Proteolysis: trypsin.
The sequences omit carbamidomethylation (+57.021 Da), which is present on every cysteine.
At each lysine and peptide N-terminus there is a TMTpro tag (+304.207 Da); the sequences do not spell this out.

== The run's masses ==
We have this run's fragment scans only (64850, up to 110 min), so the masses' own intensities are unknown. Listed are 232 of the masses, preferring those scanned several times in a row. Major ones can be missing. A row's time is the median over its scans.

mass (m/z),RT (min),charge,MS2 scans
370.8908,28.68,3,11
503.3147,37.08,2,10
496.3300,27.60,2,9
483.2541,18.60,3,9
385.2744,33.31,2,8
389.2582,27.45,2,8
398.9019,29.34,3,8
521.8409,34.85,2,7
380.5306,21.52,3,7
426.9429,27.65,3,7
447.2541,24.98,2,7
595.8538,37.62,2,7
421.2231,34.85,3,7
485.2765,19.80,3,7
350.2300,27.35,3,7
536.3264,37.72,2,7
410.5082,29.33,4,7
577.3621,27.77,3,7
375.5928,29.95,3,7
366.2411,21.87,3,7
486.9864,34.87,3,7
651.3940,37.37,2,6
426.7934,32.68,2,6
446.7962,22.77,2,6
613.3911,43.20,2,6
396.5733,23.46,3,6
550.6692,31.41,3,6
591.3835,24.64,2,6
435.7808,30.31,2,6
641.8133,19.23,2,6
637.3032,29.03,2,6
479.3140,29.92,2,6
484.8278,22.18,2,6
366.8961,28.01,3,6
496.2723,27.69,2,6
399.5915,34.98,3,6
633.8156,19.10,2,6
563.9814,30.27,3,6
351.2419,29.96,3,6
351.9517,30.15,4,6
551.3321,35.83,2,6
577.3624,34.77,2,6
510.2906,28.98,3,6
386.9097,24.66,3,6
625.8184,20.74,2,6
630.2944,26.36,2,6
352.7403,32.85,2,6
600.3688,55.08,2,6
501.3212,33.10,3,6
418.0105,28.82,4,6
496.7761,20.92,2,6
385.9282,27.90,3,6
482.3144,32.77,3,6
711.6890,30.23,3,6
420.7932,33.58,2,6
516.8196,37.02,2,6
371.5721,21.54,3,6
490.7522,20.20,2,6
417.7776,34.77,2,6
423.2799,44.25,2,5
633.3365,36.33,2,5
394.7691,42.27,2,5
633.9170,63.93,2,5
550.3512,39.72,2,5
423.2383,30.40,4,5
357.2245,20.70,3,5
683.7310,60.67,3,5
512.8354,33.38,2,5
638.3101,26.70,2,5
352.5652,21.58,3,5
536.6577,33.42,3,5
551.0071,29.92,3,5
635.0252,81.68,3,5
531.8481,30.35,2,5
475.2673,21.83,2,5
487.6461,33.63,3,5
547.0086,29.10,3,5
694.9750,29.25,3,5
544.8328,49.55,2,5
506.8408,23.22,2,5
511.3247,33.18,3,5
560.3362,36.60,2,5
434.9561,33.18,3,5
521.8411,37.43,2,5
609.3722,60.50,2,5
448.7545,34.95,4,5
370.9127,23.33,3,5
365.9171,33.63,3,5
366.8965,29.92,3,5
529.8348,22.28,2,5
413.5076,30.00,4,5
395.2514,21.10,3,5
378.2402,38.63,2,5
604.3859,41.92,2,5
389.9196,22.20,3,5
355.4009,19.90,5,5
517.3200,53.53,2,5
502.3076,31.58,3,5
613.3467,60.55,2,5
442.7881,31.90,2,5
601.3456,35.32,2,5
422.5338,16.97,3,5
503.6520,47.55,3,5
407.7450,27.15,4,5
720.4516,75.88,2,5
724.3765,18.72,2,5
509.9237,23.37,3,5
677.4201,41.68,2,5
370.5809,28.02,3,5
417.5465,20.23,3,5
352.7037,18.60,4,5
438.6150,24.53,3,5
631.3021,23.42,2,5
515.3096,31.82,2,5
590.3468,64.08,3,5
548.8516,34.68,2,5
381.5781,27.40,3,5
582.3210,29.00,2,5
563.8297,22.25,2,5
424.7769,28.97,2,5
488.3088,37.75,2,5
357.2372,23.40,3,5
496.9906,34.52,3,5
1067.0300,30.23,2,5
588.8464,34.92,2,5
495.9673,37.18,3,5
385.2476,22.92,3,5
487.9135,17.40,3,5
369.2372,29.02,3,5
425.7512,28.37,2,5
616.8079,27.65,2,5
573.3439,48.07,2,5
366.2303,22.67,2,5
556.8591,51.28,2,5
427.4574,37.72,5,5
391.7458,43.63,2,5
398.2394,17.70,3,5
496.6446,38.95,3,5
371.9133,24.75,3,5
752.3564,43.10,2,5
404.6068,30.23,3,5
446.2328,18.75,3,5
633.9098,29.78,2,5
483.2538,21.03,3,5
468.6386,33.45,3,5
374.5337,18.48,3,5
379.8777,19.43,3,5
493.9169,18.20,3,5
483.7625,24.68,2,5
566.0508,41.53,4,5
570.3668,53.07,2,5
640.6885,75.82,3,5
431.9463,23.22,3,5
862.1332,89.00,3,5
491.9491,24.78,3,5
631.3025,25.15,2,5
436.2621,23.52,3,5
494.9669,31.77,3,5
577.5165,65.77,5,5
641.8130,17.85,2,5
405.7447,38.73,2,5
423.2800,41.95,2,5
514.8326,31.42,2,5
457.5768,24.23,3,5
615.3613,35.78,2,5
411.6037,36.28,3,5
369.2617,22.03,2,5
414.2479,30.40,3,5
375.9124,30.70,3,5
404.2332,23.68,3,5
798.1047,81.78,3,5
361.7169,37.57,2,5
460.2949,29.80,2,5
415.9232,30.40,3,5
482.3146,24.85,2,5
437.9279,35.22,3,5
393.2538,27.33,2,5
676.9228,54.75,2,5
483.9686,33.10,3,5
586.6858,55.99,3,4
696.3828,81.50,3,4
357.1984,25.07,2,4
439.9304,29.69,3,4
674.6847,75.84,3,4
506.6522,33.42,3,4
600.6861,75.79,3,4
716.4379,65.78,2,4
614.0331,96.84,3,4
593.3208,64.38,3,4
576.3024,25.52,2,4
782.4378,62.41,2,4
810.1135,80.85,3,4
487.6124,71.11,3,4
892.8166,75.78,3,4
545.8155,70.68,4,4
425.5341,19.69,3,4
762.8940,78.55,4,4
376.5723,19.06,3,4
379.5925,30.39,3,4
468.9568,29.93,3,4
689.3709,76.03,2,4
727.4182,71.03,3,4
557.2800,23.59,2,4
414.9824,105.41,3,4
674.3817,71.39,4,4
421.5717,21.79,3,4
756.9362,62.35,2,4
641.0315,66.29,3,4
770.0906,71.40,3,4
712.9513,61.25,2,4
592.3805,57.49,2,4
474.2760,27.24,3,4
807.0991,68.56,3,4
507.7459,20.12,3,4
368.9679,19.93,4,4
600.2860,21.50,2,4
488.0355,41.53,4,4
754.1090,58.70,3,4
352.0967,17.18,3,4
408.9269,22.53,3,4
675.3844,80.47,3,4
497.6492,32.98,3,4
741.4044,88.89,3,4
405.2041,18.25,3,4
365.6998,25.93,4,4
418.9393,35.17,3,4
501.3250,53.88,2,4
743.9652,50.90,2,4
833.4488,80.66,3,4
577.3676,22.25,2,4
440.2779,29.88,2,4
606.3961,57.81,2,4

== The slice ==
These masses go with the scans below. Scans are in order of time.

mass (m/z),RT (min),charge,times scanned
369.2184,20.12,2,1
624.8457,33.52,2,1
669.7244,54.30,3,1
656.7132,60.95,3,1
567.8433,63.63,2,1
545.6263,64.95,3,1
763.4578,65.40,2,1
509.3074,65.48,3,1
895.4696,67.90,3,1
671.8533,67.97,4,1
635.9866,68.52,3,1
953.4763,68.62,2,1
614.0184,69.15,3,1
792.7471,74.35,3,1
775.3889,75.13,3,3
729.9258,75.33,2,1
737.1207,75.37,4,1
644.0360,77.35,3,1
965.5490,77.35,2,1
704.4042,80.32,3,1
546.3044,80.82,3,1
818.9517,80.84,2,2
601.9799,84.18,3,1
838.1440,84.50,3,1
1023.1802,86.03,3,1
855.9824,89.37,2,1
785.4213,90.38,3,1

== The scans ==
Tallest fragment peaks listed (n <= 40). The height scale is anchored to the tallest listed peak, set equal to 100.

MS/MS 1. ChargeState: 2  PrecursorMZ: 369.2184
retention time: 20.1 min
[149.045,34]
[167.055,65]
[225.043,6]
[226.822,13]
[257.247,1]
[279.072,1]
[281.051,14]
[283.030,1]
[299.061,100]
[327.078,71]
Likeliest peptide: no reliable match

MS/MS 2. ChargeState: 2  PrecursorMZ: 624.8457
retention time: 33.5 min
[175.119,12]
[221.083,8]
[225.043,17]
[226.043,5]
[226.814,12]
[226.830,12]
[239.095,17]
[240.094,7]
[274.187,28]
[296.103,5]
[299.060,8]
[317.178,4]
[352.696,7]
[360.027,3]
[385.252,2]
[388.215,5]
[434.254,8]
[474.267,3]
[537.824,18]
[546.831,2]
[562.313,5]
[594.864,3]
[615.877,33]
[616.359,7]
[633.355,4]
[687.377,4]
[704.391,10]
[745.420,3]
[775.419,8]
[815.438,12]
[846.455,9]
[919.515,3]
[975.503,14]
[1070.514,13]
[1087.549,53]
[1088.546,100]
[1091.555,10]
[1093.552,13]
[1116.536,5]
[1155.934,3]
Likeliest peptide: EQAAAAEVR
ID confidence: confident, 99%
Annotated peaks: y2 = 274.187, b7 = 975.503, y1 = 175.119, y8 = 815.438, b4 = 704.391, b6 = 846.455, b1 = 434.254, b5 = 775.419, b2 = 562.313, b3 = 633.355, y7 = 687.377, y4 = 474.267

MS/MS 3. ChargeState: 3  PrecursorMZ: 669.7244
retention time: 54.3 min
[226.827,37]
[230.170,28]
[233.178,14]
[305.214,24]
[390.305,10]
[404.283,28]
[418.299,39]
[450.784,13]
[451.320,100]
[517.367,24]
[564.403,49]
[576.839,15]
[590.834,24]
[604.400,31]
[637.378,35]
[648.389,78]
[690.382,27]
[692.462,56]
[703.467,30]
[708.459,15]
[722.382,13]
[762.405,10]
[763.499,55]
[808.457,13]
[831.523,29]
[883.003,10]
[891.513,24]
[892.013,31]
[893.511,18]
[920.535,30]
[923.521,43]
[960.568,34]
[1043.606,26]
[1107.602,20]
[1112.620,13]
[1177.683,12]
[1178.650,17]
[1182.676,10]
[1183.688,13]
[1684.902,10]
Likeliest peptide: VISVQEM[+15.9949]HAQIK
ID confidence: confident, 99%
Annotated peaks: y1 = 451.320, precursor-CH4SO+++ = 648.389, y3 = 692.462, y4 = 763.499, y2 = 564.403, b6 = 960.568, b3 = 604.400, b4 = 703.467, b5 = 831.523, b1 = 404.283, b7-CH4SO = 1043.606, whole tag = 305.214, b2 = 517.367, b7 = 1107.602, y5++ = 450.784, b10++ = 722.382

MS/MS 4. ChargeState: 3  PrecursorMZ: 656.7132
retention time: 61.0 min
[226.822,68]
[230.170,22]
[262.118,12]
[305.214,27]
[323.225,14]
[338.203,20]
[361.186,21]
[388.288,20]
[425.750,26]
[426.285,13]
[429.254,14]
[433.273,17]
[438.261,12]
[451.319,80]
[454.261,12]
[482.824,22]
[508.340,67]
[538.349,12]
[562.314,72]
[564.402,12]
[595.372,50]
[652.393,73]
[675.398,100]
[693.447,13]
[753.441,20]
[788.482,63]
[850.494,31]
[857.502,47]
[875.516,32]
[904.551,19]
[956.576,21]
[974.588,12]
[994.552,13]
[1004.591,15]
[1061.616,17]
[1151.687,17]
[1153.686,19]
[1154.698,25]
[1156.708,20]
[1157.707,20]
Likeliest peptide: QELISVSGPTGSGK
ID confidence: confident, 99%
Annotated peaks: b3 = 675.398, y1 = 451.319, y4 = 652.393, b2 = 562.314, y2 = 508.340, b4 = 788.482, y3 = 595.372, b5-H2O = 857.502, b5 = 875.516, y6 = 850.494, whole tag = 305.214, y6++ = 425.750, b6-H2O = 956.576, y5 = 753.441, b1 = 433.273, b7 = 1061.616, y8 = 994.552, b6 = 974.588, y7++ = 454.261

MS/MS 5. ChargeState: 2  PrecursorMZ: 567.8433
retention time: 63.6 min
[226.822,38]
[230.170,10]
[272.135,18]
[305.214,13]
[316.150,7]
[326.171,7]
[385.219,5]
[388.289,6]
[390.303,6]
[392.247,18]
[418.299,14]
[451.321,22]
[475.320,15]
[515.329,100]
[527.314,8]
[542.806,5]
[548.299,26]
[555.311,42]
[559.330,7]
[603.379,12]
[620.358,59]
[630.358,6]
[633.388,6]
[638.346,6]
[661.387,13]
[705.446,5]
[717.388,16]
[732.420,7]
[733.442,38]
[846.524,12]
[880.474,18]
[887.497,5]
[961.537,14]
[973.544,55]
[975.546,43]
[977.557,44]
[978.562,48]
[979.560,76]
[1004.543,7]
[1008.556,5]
Likeliest peptide: ISDLINR
ID confidence: confident, 98%
Annotated peaks: y4 = 515.329, b3 = 620.358, b4 = 733.442, y2-NH3 = 272.135, y6 = 717.388, b1 = 418.299, whole tag = 305.214, b5 = 846.524, internal-SDL = 316.150, precursor-NH3++ = 559.330, y5 = 630.358, a1 = 390.303, a4 = 705.446, y3-NH3 = 385.219

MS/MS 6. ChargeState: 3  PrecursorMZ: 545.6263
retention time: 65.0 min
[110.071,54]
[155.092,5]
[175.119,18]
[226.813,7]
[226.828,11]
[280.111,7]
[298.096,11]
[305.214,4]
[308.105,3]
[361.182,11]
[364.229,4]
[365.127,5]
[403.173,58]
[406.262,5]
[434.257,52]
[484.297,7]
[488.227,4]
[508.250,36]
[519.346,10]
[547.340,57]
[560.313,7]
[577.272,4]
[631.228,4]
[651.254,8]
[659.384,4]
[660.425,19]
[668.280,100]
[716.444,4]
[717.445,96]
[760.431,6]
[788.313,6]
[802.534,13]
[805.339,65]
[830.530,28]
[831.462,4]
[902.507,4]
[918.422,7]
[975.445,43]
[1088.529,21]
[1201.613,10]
Likeliest peptide: EILGIHCFGER
ID confidence: confident, 99%
Annotated peaks: y5 = 668.280, b4 = 717.445, y6 = 805.339, y6++ = 403.173, b2 = 547.340, Imm-H = 110.071, b1 = 434.257, y8 = 975.445, y4 = 508.250, b5 = 830.530, y9 = 1088.529, b3 = 660.425, y1 = 175.119, a5 = 802.534, internal-HC = 298.096, y3 = 361.182, a2 = 519.346, y10 = 1201.613, y5-NH3 = 651.254, y7 = 918.422, internal-CF-CO = 280.111, b6++ = 484.297, y6-NH3 = 788.313, a1 = 406.262, internal-CFG = 365.127, y8++ = 488.227, whole tag = 305.214, internal-CF = 308.105

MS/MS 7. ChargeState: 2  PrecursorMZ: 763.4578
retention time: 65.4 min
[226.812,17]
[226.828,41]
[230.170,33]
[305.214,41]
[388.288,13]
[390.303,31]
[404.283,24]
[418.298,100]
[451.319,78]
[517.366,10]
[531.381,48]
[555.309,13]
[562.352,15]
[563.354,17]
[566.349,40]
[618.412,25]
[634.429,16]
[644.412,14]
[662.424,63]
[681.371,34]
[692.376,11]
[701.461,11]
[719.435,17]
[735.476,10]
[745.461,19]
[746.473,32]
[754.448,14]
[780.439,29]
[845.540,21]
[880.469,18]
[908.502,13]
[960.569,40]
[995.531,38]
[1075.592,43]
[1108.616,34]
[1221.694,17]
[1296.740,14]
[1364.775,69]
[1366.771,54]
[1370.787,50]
Likeliest peptide: LLSQVDDK
ID confidence: confident, 99%
Annotated peaks: b1 = 418.298, y1 = 451.319, b2 = 531.381, b7 = 1075.592, whole tag = 305.214, y2 = 566.349, b6 = 960.569, y6 = 995.531, y7 = 1108.616, y3 = 681.371, b4 = 746.473, a1 = 390.303, y4 = 780.439, b3 = 618.412, b5 = 845.540, precursor-H2O++ = 754.448, y5 = 908.502

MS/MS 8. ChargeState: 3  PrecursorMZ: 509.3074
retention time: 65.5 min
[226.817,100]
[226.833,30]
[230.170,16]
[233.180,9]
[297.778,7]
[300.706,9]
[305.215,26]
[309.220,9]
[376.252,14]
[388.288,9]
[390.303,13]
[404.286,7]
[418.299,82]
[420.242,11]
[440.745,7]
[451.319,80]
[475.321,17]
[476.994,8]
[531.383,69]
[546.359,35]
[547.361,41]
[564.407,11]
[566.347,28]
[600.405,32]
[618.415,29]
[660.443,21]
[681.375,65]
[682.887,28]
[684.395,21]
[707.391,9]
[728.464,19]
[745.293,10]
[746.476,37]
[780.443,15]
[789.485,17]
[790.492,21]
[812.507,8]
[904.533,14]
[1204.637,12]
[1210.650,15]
Same neutral mass as scan 7, in a different charge state and at about the same time. Recurring here: scan 7's b1, b2, b3, b4, y1, y2, y3 and y4.
Likeliest peptide: LLSQVDDK
ID confidence: confident, 99%
Annotated peaks: b1 = 418.299, y1 = 451.319, b2 = 531.383, y3 = 681.375, b4 = 746.476, b3-H2O = 600.405, b3 = 618.415, y2 = 566.347, whole tag = 305.215, b4-H2O = 728.464, y4 = 780.443, a1 = 390.303

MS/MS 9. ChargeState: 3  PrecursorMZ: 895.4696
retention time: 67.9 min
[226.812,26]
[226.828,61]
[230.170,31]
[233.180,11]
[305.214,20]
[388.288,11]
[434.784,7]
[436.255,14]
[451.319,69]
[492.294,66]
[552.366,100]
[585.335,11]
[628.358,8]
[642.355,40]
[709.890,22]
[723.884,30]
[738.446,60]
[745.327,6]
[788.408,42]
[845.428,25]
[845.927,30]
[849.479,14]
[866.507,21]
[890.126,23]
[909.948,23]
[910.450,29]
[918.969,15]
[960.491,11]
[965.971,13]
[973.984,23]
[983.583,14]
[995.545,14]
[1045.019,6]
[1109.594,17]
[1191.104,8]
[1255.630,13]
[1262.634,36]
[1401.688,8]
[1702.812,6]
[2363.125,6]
Likeliest peptide: MKDWNYENEQWTK
ID confidence: confident, 99%
Annotated peaks: y2 = 552.366, y1 = 451.319, b3++ = 492.294, y3 = 738.446, b7++ = 788.408, b5++ = 642.355, b6++ = 723.884, b8++ iso1 = 845.927, b9++ iso1 = 910.450, b8++ = 845.428, b9++ = 909.948, b10++ = 973.984, y4 = 866.507, whole tag = 305.214, y6 = 1109.594, b3 = 983.583, y5 = 995.545, y4-NH3 = 849.479, b1 = 436.255, b4++ = 585.335, y8 = 1401.688, b2++ = 434.784

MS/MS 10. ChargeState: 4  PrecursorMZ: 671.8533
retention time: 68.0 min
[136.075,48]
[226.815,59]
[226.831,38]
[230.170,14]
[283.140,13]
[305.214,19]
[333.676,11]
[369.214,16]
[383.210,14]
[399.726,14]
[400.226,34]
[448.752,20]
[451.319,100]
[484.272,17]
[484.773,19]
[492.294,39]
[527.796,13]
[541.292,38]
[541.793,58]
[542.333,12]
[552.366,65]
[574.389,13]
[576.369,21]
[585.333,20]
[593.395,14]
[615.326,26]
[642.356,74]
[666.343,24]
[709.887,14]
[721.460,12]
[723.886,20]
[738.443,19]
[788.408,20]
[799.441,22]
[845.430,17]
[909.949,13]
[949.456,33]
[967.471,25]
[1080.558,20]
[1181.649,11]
Same neutral mass as scan 9, at another charge and at about the same time. The peaks in common include that scan's b5++, b6++, b7++, b8++, b9++, y1, y2 and y3.
Likeliest peptide: MKDWNYENEQWTK
ID confidence: confident, 99%
Annotated peaks: y1 = 451.319, b5++ = 642.356, y2 = 552.366, Imm-Y = 136.075, b3++ = 492.294, b4++ = 585.333, b7++ = 788.408, b6++ = 723.886, y3 = 738.443, whole tag = 305.214, b8++ = 845.430, b9++ = 909.949

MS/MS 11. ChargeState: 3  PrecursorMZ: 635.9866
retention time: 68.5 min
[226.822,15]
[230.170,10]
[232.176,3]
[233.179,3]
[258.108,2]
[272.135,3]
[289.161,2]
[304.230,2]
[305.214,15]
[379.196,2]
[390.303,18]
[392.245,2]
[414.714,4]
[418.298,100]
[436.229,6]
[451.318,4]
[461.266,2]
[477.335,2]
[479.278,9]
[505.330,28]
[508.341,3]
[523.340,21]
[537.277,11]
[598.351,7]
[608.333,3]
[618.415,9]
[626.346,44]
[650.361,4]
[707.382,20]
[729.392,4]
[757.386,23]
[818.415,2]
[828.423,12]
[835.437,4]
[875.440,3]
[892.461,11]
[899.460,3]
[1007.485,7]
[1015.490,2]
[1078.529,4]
Likeliest peptide: SSFMAADGQGLTFNR
ID confidence: confident, 99%
Annotated peaks: b3 = 626.346, b4 = 757.386, y6 = 707.382, whole tag = 305.214, b5 = 828.423, y8 = 892.461, y4 = 537.277, b2 = 479.278, a3 = 598.351, y9 = 1007.485, y3 = 436.229, a4 = 729.392, y5 = 650.361, y10 = 1078.529, y7 = 835.437, b3-H2O = 608.333, b6 = 899.460, y8-NH3 = 875.440, y2-NH3 = 272.135, b1 = 392.245, b2-H2O = 461.266, y2 = 289.161, y7-NH3 = 818.415, internal-AAD = 258.108

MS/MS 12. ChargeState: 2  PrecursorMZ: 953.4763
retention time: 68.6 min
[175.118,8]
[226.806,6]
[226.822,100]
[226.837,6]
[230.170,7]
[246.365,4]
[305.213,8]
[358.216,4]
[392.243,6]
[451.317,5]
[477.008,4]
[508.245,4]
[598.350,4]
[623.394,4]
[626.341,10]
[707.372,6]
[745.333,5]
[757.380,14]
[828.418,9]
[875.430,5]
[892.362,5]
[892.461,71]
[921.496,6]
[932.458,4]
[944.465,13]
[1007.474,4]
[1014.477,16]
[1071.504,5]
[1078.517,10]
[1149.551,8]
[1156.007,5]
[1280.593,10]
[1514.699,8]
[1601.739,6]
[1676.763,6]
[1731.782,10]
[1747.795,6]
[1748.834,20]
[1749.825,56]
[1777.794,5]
Same neutral mass as scan 11, at another charge and at about the same time. The peaks in common include that scan's b1, b3, b4, b5, y6, y8, y9 and y10.
Likeliest peptide: SSFMAADGQGLTFNR
ID confidence: confident, 99%
Annotated peaks: y8 = 892.461, b7 = 1014.477, b4 = 757.380, precursor-H2O++ = 944.465, y10 = 1078.517, b3 = 626.341, y12 = 1280.593, b5 = 828.418, y14 = 1514.699, y11 = 1149.551, y1 = 175.118, whole tag = 305.213, y6 = 707.372, b1 = 392.243, y8-NH3 = 875.430, b8 = 1071.504, y9 = 1007.474, a3 = 598.350

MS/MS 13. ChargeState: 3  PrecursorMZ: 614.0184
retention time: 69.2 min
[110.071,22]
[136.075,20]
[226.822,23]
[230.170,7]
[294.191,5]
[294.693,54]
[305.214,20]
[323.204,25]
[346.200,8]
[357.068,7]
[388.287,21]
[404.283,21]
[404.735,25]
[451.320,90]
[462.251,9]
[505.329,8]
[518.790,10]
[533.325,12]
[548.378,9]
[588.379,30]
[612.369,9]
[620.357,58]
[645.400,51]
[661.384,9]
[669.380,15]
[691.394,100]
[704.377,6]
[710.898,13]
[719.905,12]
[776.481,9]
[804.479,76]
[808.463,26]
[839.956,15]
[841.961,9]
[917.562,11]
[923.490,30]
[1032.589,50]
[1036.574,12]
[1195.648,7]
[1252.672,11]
Likeliest peptide: VTDALLDYGHK
ID confidence: confident, 99%
Annotated peaks: b4 = 691.394, y1 = 451.320, b5 = 804.479, b3 = 620.357, y2++ = 294.693, y3 = 645.400, b7 = 1032.589, y5 = 923.490, y2 = 588.379, y4 = 808.463, y4++ = 404.735, y3++ = 323.204, Imm-H = 110.071, b1 = 404.283, whole tag = 305.214, Imm-Y = 136.075, y6 = 1036.574, b6 = 917.562, b9 = 1252.672, y6++ = 518.790, a5 = 776.481, y5++ = 462.251, b2 = 505.329, b8 = 1195.648

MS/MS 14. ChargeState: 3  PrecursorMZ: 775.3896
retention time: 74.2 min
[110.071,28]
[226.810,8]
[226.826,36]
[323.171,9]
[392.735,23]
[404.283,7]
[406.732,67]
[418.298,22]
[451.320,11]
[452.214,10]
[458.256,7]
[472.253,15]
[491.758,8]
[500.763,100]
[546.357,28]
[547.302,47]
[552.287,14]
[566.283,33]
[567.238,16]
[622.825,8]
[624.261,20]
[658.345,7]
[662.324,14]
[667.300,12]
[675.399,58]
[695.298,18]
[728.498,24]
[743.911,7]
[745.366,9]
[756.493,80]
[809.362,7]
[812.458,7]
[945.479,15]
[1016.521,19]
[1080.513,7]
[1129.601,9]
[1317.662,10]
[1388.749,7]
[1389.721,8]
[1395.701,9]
Likeliest peptide: VVGDHMGMLATVM[+15.9949]N[+0.9840]GLAMR
ID confidence: confident, 99%
Annotated peaks: b7++ = 500.763, b5++ = 406.732, b4 = 675.399, y5 = 547.302, b8++ = 566.283, Imm-H = 110.071, y10-CH4SO = 1016.521, b6++ = 472.253, y9-CH4SO = 945.479, y6 = 662.324, y13-CH4SO = 1317.662, y11-CH4SO = 1129.601, y7-CH4SO = 745.366, b9++ = 622.825, b7-H2O++ = 491.758, b5 = 812.458, b1 = 404.283, y7 = 809.362, y10 = 1080.513, b10++ = 658.345

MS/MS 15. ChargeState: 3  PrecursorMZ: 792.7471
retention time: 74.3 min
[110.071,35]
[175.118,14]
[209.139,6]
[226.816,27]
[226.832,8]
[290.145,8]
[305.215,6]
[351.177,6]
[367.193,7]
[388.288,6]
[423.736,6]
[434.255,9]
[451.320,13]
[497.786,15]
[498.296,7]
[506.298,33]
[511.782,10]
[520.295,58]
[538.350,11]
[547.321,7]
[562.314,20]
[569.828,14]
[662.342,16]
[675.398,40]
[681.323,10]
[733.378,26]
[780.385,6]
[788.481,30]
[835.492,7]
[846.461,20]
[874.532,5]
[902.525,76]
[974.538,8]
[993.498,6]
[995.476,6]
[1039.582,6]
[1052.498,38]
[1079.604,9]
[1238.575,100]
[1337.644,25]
Likeliest peptide: EQLLNHVWGTNVYVEDR
ID confidence: confident, 99%
Annotated peaks: y10 = 1238.575, b5 = 902.525, b6++ = 520.295, b3 = 675.398, y9 = 1052.498, Imm-H = 110.071, b4 = 788.481, y11 = 1337.644, b2 = 562.314, b7++ = 569.828, y1 = 175.118, b6-NH3++ = 511.782, y5 = 681.323, b1 = 434.255, y2 = 290.145, whole tag = 305.215, y8 = 995.476, b6 = 1039.582, y6 = 780.385, internal-NHV = 351.177, a5 = 874.532

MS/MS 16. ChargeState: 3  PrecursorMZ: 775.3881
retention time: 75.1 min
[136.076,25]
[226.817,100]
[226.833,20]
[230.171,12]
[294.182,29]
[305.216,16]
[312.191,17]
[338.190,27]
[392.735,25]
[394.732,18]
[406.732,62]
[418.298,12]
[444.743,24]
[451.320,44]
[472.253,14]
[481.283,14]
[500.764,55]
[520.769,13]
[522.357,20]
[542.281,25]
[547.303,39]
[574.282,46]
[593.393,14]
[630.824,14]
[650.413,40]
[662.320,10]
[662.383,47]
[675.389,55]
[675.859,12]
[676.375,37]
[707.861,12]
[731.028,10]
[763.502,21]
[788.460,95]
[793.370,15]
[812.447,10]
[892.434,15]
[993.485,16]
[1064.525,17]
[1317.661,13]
The same precursor as scan 14. A modification may sit on another residue here, which would move the fragments between the two sites. Shared peaks include scan 14's b5++, b6++, b7++, y5 and y6.
Likeliest peptide: VVGDHMGM[+15.9949]LATVMN[+0.9840]GLAMR
ID confidence: confident, 98%
Annotated peaks: b5++ = 406.732, b7++ = 500.764, b8++ = 574.282, y5 = 547.303, y10 = 1064.525, whole tag = 305.216, y9 = 993.485, y7 = 793.370, y8 = 892.434, b9++ = 630.824, b6++ = 472.253, y13-CH4SO = 1317.661, b11-H2O++ = 707.861, y6 = 662.320

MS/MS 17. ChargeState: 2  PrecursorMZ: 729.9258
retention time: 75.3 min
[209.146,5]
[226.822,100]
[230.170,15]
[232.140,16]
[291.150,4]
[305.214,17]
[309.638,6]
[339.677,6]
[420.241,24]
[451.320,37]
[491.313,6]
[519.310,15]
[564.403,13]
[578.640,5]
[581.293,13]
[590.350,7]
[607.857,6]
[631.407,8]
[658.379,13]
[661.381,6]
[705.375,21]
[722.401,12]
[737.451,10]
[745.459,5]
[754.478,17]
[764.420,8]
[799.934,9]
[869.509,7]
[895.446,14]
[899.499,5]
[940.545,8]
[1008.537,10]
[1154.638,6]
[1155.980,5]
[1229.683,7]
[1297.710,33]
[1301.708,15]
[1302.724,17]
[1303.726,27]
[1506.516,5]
Likeliest peptide: DVADW[+3.9949]LK
ID confidence: fairly confident, 90%
Annotated peaks: y1 = 451.320, b1 = 420.241, b4 = 705.375, y3 = 754.478, whole tag = 305.214, b2 = 519.310, b5 = 895.446, y2 = 564.403, b6 = 1008.537, y3-NH3 = 737.451, y5 = 940.545, b3 = 590.350, y4 = 869.509, a2 = 491.313

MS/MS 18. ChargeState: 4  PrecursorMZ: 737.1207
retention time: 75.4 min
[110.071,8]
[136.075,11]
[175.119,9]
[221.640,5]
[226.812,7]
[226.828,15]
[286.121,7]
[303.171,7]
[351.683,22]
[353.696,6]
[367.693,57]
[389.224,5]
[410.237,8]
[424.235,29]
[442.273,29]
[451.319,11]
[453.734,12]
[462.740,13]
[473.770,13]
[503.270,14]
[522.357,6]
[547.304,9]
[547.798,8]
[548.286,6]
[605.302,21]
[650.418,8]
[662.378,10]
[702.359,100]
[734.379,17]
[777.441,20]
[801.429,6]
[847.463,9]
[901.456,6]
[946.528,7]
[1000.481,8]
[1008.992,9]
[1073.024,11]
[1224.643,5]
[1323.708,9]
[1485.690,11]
Likeliest peptide: HYEIVFMVHPDQSEQVPGMIER
ID confidence: confident, 99%
Annotated peaks: y6 = 702.359, b3++ = 367.693, b1 = 442.273, b4++ = 424.235, y6++ = 351.683, y5 = 605.302, b3 = 734.379, b5++ = 473.770, y13 = 1485.690, b15++ = 1073.024, Imm-Y = 136.075, y1 = 175.119, b6++ = 547.304, b14++ = 1008.992, b8 = 1323.708, b4 = 847.463, Imm-H = 110.071, b2++ = 303.171, b5 = 946.528, internal-PGM = 286.121, y7 = 801.429, y4 = 548.286, b1++ = 221.640, b7 = 1224.643

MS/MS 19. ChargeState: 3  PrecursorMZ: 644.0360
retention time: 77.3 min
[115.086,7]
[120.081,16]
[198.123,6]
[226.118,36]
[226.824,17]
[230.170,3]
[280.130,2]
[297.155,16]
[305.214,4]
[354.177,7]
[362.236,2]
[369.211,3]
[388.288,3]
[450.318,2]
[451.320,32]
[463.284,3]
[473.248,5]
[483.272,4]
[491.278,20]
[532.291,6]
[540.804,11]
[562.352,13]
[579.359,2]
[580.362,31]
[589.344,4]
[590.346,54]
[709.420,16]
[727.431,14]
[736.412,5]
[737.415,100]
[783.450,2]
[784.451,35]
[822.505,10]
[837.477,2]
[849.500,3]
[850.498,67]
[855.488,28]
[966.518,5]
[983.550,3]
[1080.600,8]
Likeliest peptide: GEVFLPQAGFEK
ID confidence: confident, 99%
Annotated peaks: b4 = 737.415, b5 = 850.498, b3 = 590.346, internal-PQ = 226.118, y4 = 784.451, y1 = 451.320, y2 = 580.362, y5 = 855.488, b2 = 491.278, internal-PQA = 297.155, y3-H2O = 709.420, Imm-F = 120.081, y3 = 727.431, a3 = 562.352, y7++ = 540.804, a5 = 822.505, y7 = 1080.600, internal-PQAG = 354.177, y7-NH3++ = 532.291, internal-PQ-CO = 198.123, y6-NH3 = 966.518, y6-H2O++ = 483.272, whole tag = 305.214, y6 = 983.550, a2 = 463.284, b1 = 362.236, y5-H2O = 837.477

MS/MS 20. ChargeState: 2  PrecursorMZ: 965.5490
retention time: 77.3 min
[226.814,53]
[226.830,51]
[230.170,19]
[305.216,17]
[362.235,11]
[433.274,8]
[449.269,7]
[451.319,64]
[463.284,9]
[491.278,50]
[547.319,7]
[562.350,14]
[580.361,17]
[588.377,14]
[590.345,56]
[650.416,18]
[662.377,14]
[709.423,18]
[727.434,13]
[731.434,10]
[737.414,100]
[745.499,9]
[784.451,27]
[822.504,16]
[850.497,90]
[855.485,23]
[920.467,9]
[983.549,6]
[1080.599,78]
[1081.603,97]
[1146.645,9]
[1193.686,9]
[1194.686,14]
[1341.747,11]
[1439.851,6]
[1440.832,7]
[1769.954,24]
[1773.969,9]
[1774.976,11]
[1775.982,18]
The same neutral mass as scan 19, in a different charge state and at about the same time. Recurring here: scan 19's b5, y1, y2, y3, y4, y5, y6 and y7.
Likeliest peptide: GEVFLPQAGFEK
ID confidence: confident, 99%
Annotated peaks: b4 = 737.414, y7 iso1 = 1081.603, b5 = 850.497, y7 = 1080.599, y1 = 451.319, b3 = 590.345, b2 = 491.278, y4 = 784.451, y5 = 855.485, y3-H2O = 709.423, y2 = 580.361, whole tag = 305.216, a5 = 822.504, a3 = 562.350, y3 = 727.434, b1 = 362.235, y8 = 1193.686, a2 = 463.284, b8 = 1146.645, y6 = 983.549

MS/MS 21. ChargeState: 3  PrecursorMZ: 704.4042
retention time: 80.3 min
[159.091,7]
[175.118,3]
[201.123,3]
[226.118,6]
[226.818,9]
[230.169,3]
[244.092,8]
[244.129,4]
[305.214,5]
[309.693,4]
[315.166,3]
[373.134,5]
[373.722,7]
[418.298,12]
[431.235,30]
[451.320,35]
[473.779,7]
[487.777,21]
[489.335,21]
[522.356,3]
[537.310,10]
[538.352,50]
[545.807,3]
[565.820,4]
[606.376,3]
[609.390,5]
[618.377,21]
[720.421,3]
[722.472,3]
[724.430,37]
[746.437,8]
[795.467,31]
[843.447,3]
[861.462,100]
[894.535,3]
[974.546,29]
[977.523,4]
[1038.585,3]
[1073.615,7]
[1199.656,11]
Likeliest peptide: LAEQDIVGSVAWSK
ID confidence: confident, 99%
Annotated peaks: b5 = 861.462, y2 = 538.352, y3 = 724.430, y1 = 451.320, y4 = 795.467, b6 = 974.546, b3 = 618.377, b2 = 489.335, b1 = 418.298, b9-H2O = 1199.656, internal-QD = 244.092, b4 = 746.437, Imm-W = 159.091, b7 = 1073.615, internal-VGS-H2O = 226.118, internal-EQD = 373.134, whole tag = 305.214, internal-VGS = 244.129, y7 = 1038.585, y5 = 894.535, internal-GSVA = 315.166, b5-H2O = 843.447

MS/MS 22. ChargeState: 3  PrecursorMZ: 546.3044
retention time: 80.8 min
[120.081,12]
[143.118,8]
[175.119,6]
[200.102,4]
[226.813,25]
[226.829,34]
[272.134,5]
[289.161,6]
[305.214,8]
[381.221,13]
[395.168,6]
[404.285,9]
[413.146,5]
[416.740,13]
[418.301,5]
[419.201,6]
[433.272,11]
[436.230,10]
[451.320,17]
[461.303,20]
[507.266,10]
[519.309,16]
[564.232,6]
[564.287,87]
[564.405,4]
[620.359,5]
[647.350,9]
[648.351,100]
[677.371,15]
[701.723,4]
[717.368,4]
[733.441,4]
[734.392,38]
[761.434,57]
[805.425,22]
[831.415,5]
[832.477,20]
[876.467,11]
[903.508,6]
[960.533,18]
Likeliest peptide: VDELAAGIGAFGGR
ID confidence: fairly confident, 95%
Annotated peaks: b3 = 648.351, y6 = 564.287, b4 = 761.434, y8 = 734.392, y9 = 805.425, b5 = 832.477, b7 = 960.533, b2 = 519.309, y7 = 677.371, Imm-F = 120.081, y10 = 876.467, y5 = 507.266, y4 = 436.230, b1 = 404.285, whole tag = 305.214, y4-NH3 = 419.201, b6 = 903.508, y3 = 289.161, y1 = 175.119, y3-NH3 = 272.134, a3 = 620.359, a4 = 733.441, y8-NH3 = 717.368, internal-AAG = 200.102

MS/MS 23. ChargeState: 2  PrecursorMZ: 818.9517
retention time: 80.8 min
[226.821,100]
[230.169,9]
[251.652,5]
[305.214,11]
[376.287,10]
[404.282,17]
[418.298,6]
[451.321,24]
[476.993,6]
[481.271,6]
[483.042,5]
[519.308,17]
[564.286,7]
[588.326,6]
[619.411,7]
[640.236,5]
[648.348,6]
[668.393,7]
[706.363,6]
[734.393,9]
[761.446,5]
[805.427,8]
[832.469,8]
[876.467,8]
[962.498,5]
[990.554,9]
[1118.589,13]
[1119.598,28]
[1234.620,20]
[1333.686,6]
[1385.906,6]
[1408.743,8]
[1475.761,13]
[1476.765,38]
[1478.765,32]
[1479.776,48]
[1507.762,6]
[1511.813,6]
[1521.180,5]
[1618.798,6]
The same neutral mass as scan 22, in a different charge state and at about the same time. Recurring here: that scan's b1, b2, b3, b5, y6, y8, y9 and y10.
Likeliest peptide: VDELAAGIGAFGGR
ID confidence: fairly confident, 95%
Annotated peaks: b2 = 519.308, b1 = 404.282, y12 = 1118.589, whole tag = 305.214, a1 = 376.287, y8 = 734.393, y10 = 876.467, y9 = 805.427, b5 = 832.469, y6 = 564.286, b3 = 648.348

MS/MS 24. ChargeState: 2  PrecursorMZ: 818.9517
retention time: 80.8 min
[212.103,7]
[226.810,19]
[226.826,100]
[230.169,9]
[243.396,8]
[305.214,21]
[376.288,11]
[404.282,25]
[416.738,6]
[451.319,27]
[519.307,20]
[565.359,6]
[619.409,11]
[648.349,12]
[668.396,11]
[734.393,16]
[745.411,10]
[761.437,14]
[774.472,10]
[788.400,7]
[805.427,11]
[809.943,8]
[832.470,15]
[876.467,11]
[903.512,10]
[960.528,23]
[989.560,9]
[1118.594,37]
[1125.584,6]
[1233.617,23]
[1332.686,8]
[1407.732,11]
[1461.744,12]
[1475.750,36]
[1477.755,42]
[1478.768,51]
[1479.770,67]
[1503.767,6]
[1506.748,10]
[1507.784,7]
Same precursor as scan 23 and at about the same time. Shared peaks include scan 23's b1, b2, b3, b5, y8, y9, y10 and y12.
Likeliest peptide: VDELAAGIGAFGGR
ID confidence: fairly confident, 95%
Annotated peaks: y12 = 1118.594, b1 = 404.282, y13 = 1233.617, b7 = 960.528, whole tag = 305.214, b2 = 519.307, y8 = 734.393, b5 = 832.470, b4 = 761.437, b3 = 648.349, y10 = 876.467, y9 = 805.427, a1 = 376.288, b6 = 903.512, y11 = 989.560, precursor-H2O++ = 809.943, y9-NH3 = 788.400

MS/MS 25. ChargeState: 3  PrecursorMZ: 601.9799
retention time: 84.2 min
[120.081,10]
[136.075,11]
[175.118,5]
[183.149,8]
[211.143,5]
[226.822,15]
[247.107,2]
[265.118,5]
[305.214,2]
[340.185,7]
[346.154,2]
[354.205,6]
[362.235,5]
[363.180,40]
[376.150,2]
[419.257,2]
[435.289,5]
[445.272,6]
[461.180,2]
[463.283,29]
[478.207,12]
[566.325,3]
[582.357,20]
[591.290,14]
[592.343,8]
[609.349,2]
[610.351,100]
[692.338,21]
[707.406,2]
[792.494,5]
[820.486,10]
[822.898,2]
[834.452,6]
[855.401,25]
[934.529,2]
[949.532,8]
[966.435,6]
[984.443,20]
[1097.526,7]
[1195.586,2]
Likeliest peptide: GTFPLEYTLDGMR
ID confidence: confident, 99%
Annotated peaks: b3 = 610.351, y3 = 363.180, b2 = 463.283, y7 = 855.401, y6 = 692.338, y8 = 984.443, a3 = 582.357, y5 = 591.290, y4 = 478.207, Imm-Y = 136.075, b5 = 820.486, Imm-F = 120.081, b6 = 949.532, internal-PL-CO = 183.149, b3-H2O = 592.343, y9 = 1097.526, internal-PLE = 340.185, y8-H2O = 966.435, b2-H2O = 445.272, y1 = 175.118, internal-PL = 211.143, b1 = 362.235, a2 = 435.289, internal-YT = 265.118, a5 = 792.494, y4-NH3 = 461.180, internal-YT-H2O = 247.107, b4 = 707.406, y3-NH3 = 346.154, whole tag = 305.214

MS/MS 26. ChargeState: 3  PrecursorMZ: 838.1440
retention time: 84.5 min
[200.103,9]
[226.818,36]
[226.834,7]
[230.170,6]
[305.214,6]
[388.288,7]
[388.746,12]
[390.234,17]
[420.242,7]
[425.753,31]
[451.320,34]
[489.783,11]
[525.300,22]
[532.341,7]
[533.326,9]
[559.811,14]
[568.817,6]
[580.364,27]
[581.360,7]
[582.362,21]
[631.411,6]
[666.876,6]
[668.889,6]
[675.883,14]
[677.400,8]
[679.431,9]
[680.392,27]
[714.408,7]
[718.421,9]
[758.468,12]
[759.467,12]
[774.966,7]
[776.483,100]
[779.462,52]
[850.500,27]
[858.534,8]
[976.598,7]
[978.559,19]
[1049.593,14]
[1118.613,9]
Likeliest peptide: DLFVAQASLTGESLPVEK
ID confidence: confident, 99%
Annotated peaks: y4 = 776.483, b4 = 779.462, y1 = 451.320, y2 = 580.364, b3 = 680.392, b5 = 850.500, b6 = 978.559, b7 = 1049.593, y4++ = 388.746, y4-H2O = 758.468, y3 = 679.431, b8-H2O = 1118.613, internal-AQ = 200.103, b2 = 533.326, b1 = 420.242, y6 = 976.598, whole tag = 305.214

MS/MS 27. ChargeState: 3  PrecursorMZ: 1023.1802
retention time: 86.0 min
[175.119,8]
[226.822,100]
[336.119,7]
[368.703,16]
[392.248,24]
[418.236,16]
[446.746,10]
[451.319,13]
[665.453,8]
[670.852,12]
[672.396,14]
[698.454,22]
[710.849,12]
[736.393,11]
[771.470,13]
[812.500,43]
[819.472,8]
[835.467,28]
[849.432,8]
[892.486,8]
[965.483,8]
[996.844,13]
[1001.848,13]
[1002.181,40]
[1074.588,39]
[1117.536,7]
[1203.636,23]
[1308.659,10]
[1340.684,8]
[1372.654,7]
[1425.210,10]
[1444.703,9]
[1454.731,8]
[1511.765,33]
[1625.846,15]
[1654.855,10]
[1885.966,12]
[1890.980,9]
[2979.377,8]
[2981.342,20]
Likeliest peptide: GM[+15.9949]NLVGYDAMAIGNHEFDNPLTVLR
ID confidence: confident, 99%
Annotated peaks: y7 = 812.500, precursor-CH4SO+++ iso1 = 1002.181, y9 = 1074.588, y13 = 1511.765, b5 = 835.467, y10 = 1203.636, y6 = 698.454, b4-CH4SO = 672.396, b5-CH4SO = 771.470, precursor-CH4SO+++ = 1001.848, y11++ = 670.852, b4 = 736.393, b10-CH4SO = 1308.659, y11 = 1340.684, b6 = 892.486, y12 = 1454.731, y1 = 175.119, internal-GYD = 336.119, b10 = 1372.654

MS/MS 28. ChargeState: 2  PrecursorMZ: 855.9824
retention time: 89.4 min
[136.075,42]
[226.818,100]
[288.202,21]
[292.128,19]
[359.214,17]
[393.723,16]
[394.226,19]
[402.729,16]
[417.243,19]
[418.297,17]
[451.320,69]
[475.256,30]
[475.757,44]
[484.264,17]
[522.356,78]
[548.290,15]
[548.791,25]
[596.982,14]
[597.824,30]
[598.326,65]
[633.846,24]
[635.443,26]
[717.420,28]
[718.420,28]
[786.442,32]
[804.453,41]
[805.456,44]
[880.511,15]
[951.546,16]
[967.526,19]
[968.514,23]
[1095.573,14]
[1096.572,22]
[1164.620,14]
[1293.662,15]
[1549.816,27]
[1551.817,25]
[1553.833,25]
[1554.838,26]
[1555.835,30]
Likeliest peptide: IESIYGLVDEIR
ID confidence: tentative, 45%
Runners-up: IESIYGLVDELR [tentative, 45%]
These differ only by I and L, which have the same mass.
Annotated peaks for the leading candidate: Imm-Y = 136.075, y2 = 288.202, y3 = 417.243, b1 = 418.297, y11 = 1293.662, y10 = 1164.620

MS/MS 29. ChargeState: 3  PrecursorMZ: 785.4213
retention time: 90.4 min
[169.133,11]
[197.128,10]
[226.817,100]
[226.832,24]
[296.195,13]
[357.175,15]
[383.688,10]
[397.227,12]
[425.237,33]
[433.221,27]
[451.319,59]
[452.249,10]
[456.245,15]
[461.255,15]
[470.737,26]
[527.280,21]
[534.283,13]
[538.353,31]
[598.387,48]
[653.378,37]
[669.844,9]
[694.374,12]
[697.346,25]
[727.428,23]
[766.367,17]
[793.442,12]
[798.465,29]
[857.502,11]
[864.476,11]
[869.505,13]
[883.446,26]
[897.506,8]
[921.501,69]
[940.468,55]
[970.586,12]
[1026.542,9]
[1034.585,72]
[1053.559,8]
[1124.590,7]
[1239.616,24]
Likeliest peptide: NDYSVGLADVFAAEFK
ID confidence: confident, 99%
Annotated peaks: y1 = 451.319, b6 = 940.468, y2 = 598.387, y4 = 798.465, b5 = 883.446, b3 = 697.346, b9 = 1239.616, y3 = 727.428, b4-H2O = 766.367, internal-GLAD = 357.175, b2 = 534.283, y5 = 869.505, b7 = 1053.559, b8 = 1124.590
Looks chimeric with: M[+15.9949]IEVAGIPVVELMDSK, charge 3, m/z 785.78; its peaks: y2 = 538.353, y3 = 653.378, b3 = 694.374, b4 = 793.442, b5 = 864.476, y5 = 897.506, b6 = 921.501, y6 = 1026.542, b7 = 1034.585

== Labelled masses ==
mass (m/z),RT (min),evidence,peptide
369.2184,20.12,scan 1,unlabelled
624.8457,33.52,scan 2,EQAAAAEVR
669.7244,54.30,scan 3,VISVQEM[+15.9949]HAQIK
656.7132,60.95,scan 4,QELISVSGPTGSGK
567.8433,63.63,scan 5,ISDLINR
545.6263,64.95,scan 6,EILGIHCFGER
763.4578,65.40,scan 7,LLSQVDDK
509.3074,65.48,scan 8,LLSQVDDK
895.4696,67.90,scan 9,MKDWNYENEQWTK
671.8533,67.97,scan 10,MKDWNYENEQWTK
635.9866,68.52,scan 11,SSFMAADGQGLTFNR
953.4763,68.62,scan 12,SSFMAADGQGLTFNR
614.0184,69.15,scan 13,VTDALLDYGHK
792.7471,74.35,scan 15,EQLLNHVWGTNVYVEDR
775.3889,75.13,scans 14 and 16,VVGDHMGMLATVM[+15.9949]N[+0.9840]GLAMR
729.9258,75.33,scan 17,DVADW[+3.9949]LK
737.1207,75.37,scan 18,HYEIVFMVHPDQSEQVPGMIER
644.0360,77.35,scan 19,GEVFLPQAGFEK
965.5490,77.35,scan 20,GEVFLPQAGFEK
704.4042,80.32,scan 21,LAEQDIVGSVAWSK
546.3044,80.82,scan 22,VDELAAGIGAFGGR
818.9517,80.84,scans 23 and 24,VDELAAGIGAFGGR
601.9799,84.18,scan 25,GTFPLEYTLDGMR
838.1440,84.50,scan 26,DLFVAQASLTGESLPVEK
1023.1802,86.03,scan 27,GM[+15.9949]NLVGYDAMAIGNHEFDNPLTVLR
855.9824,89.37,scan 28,IESIYGLVDEIR (I or L uncertain)
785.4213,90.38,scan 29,NDYSVGLADVFAAEFK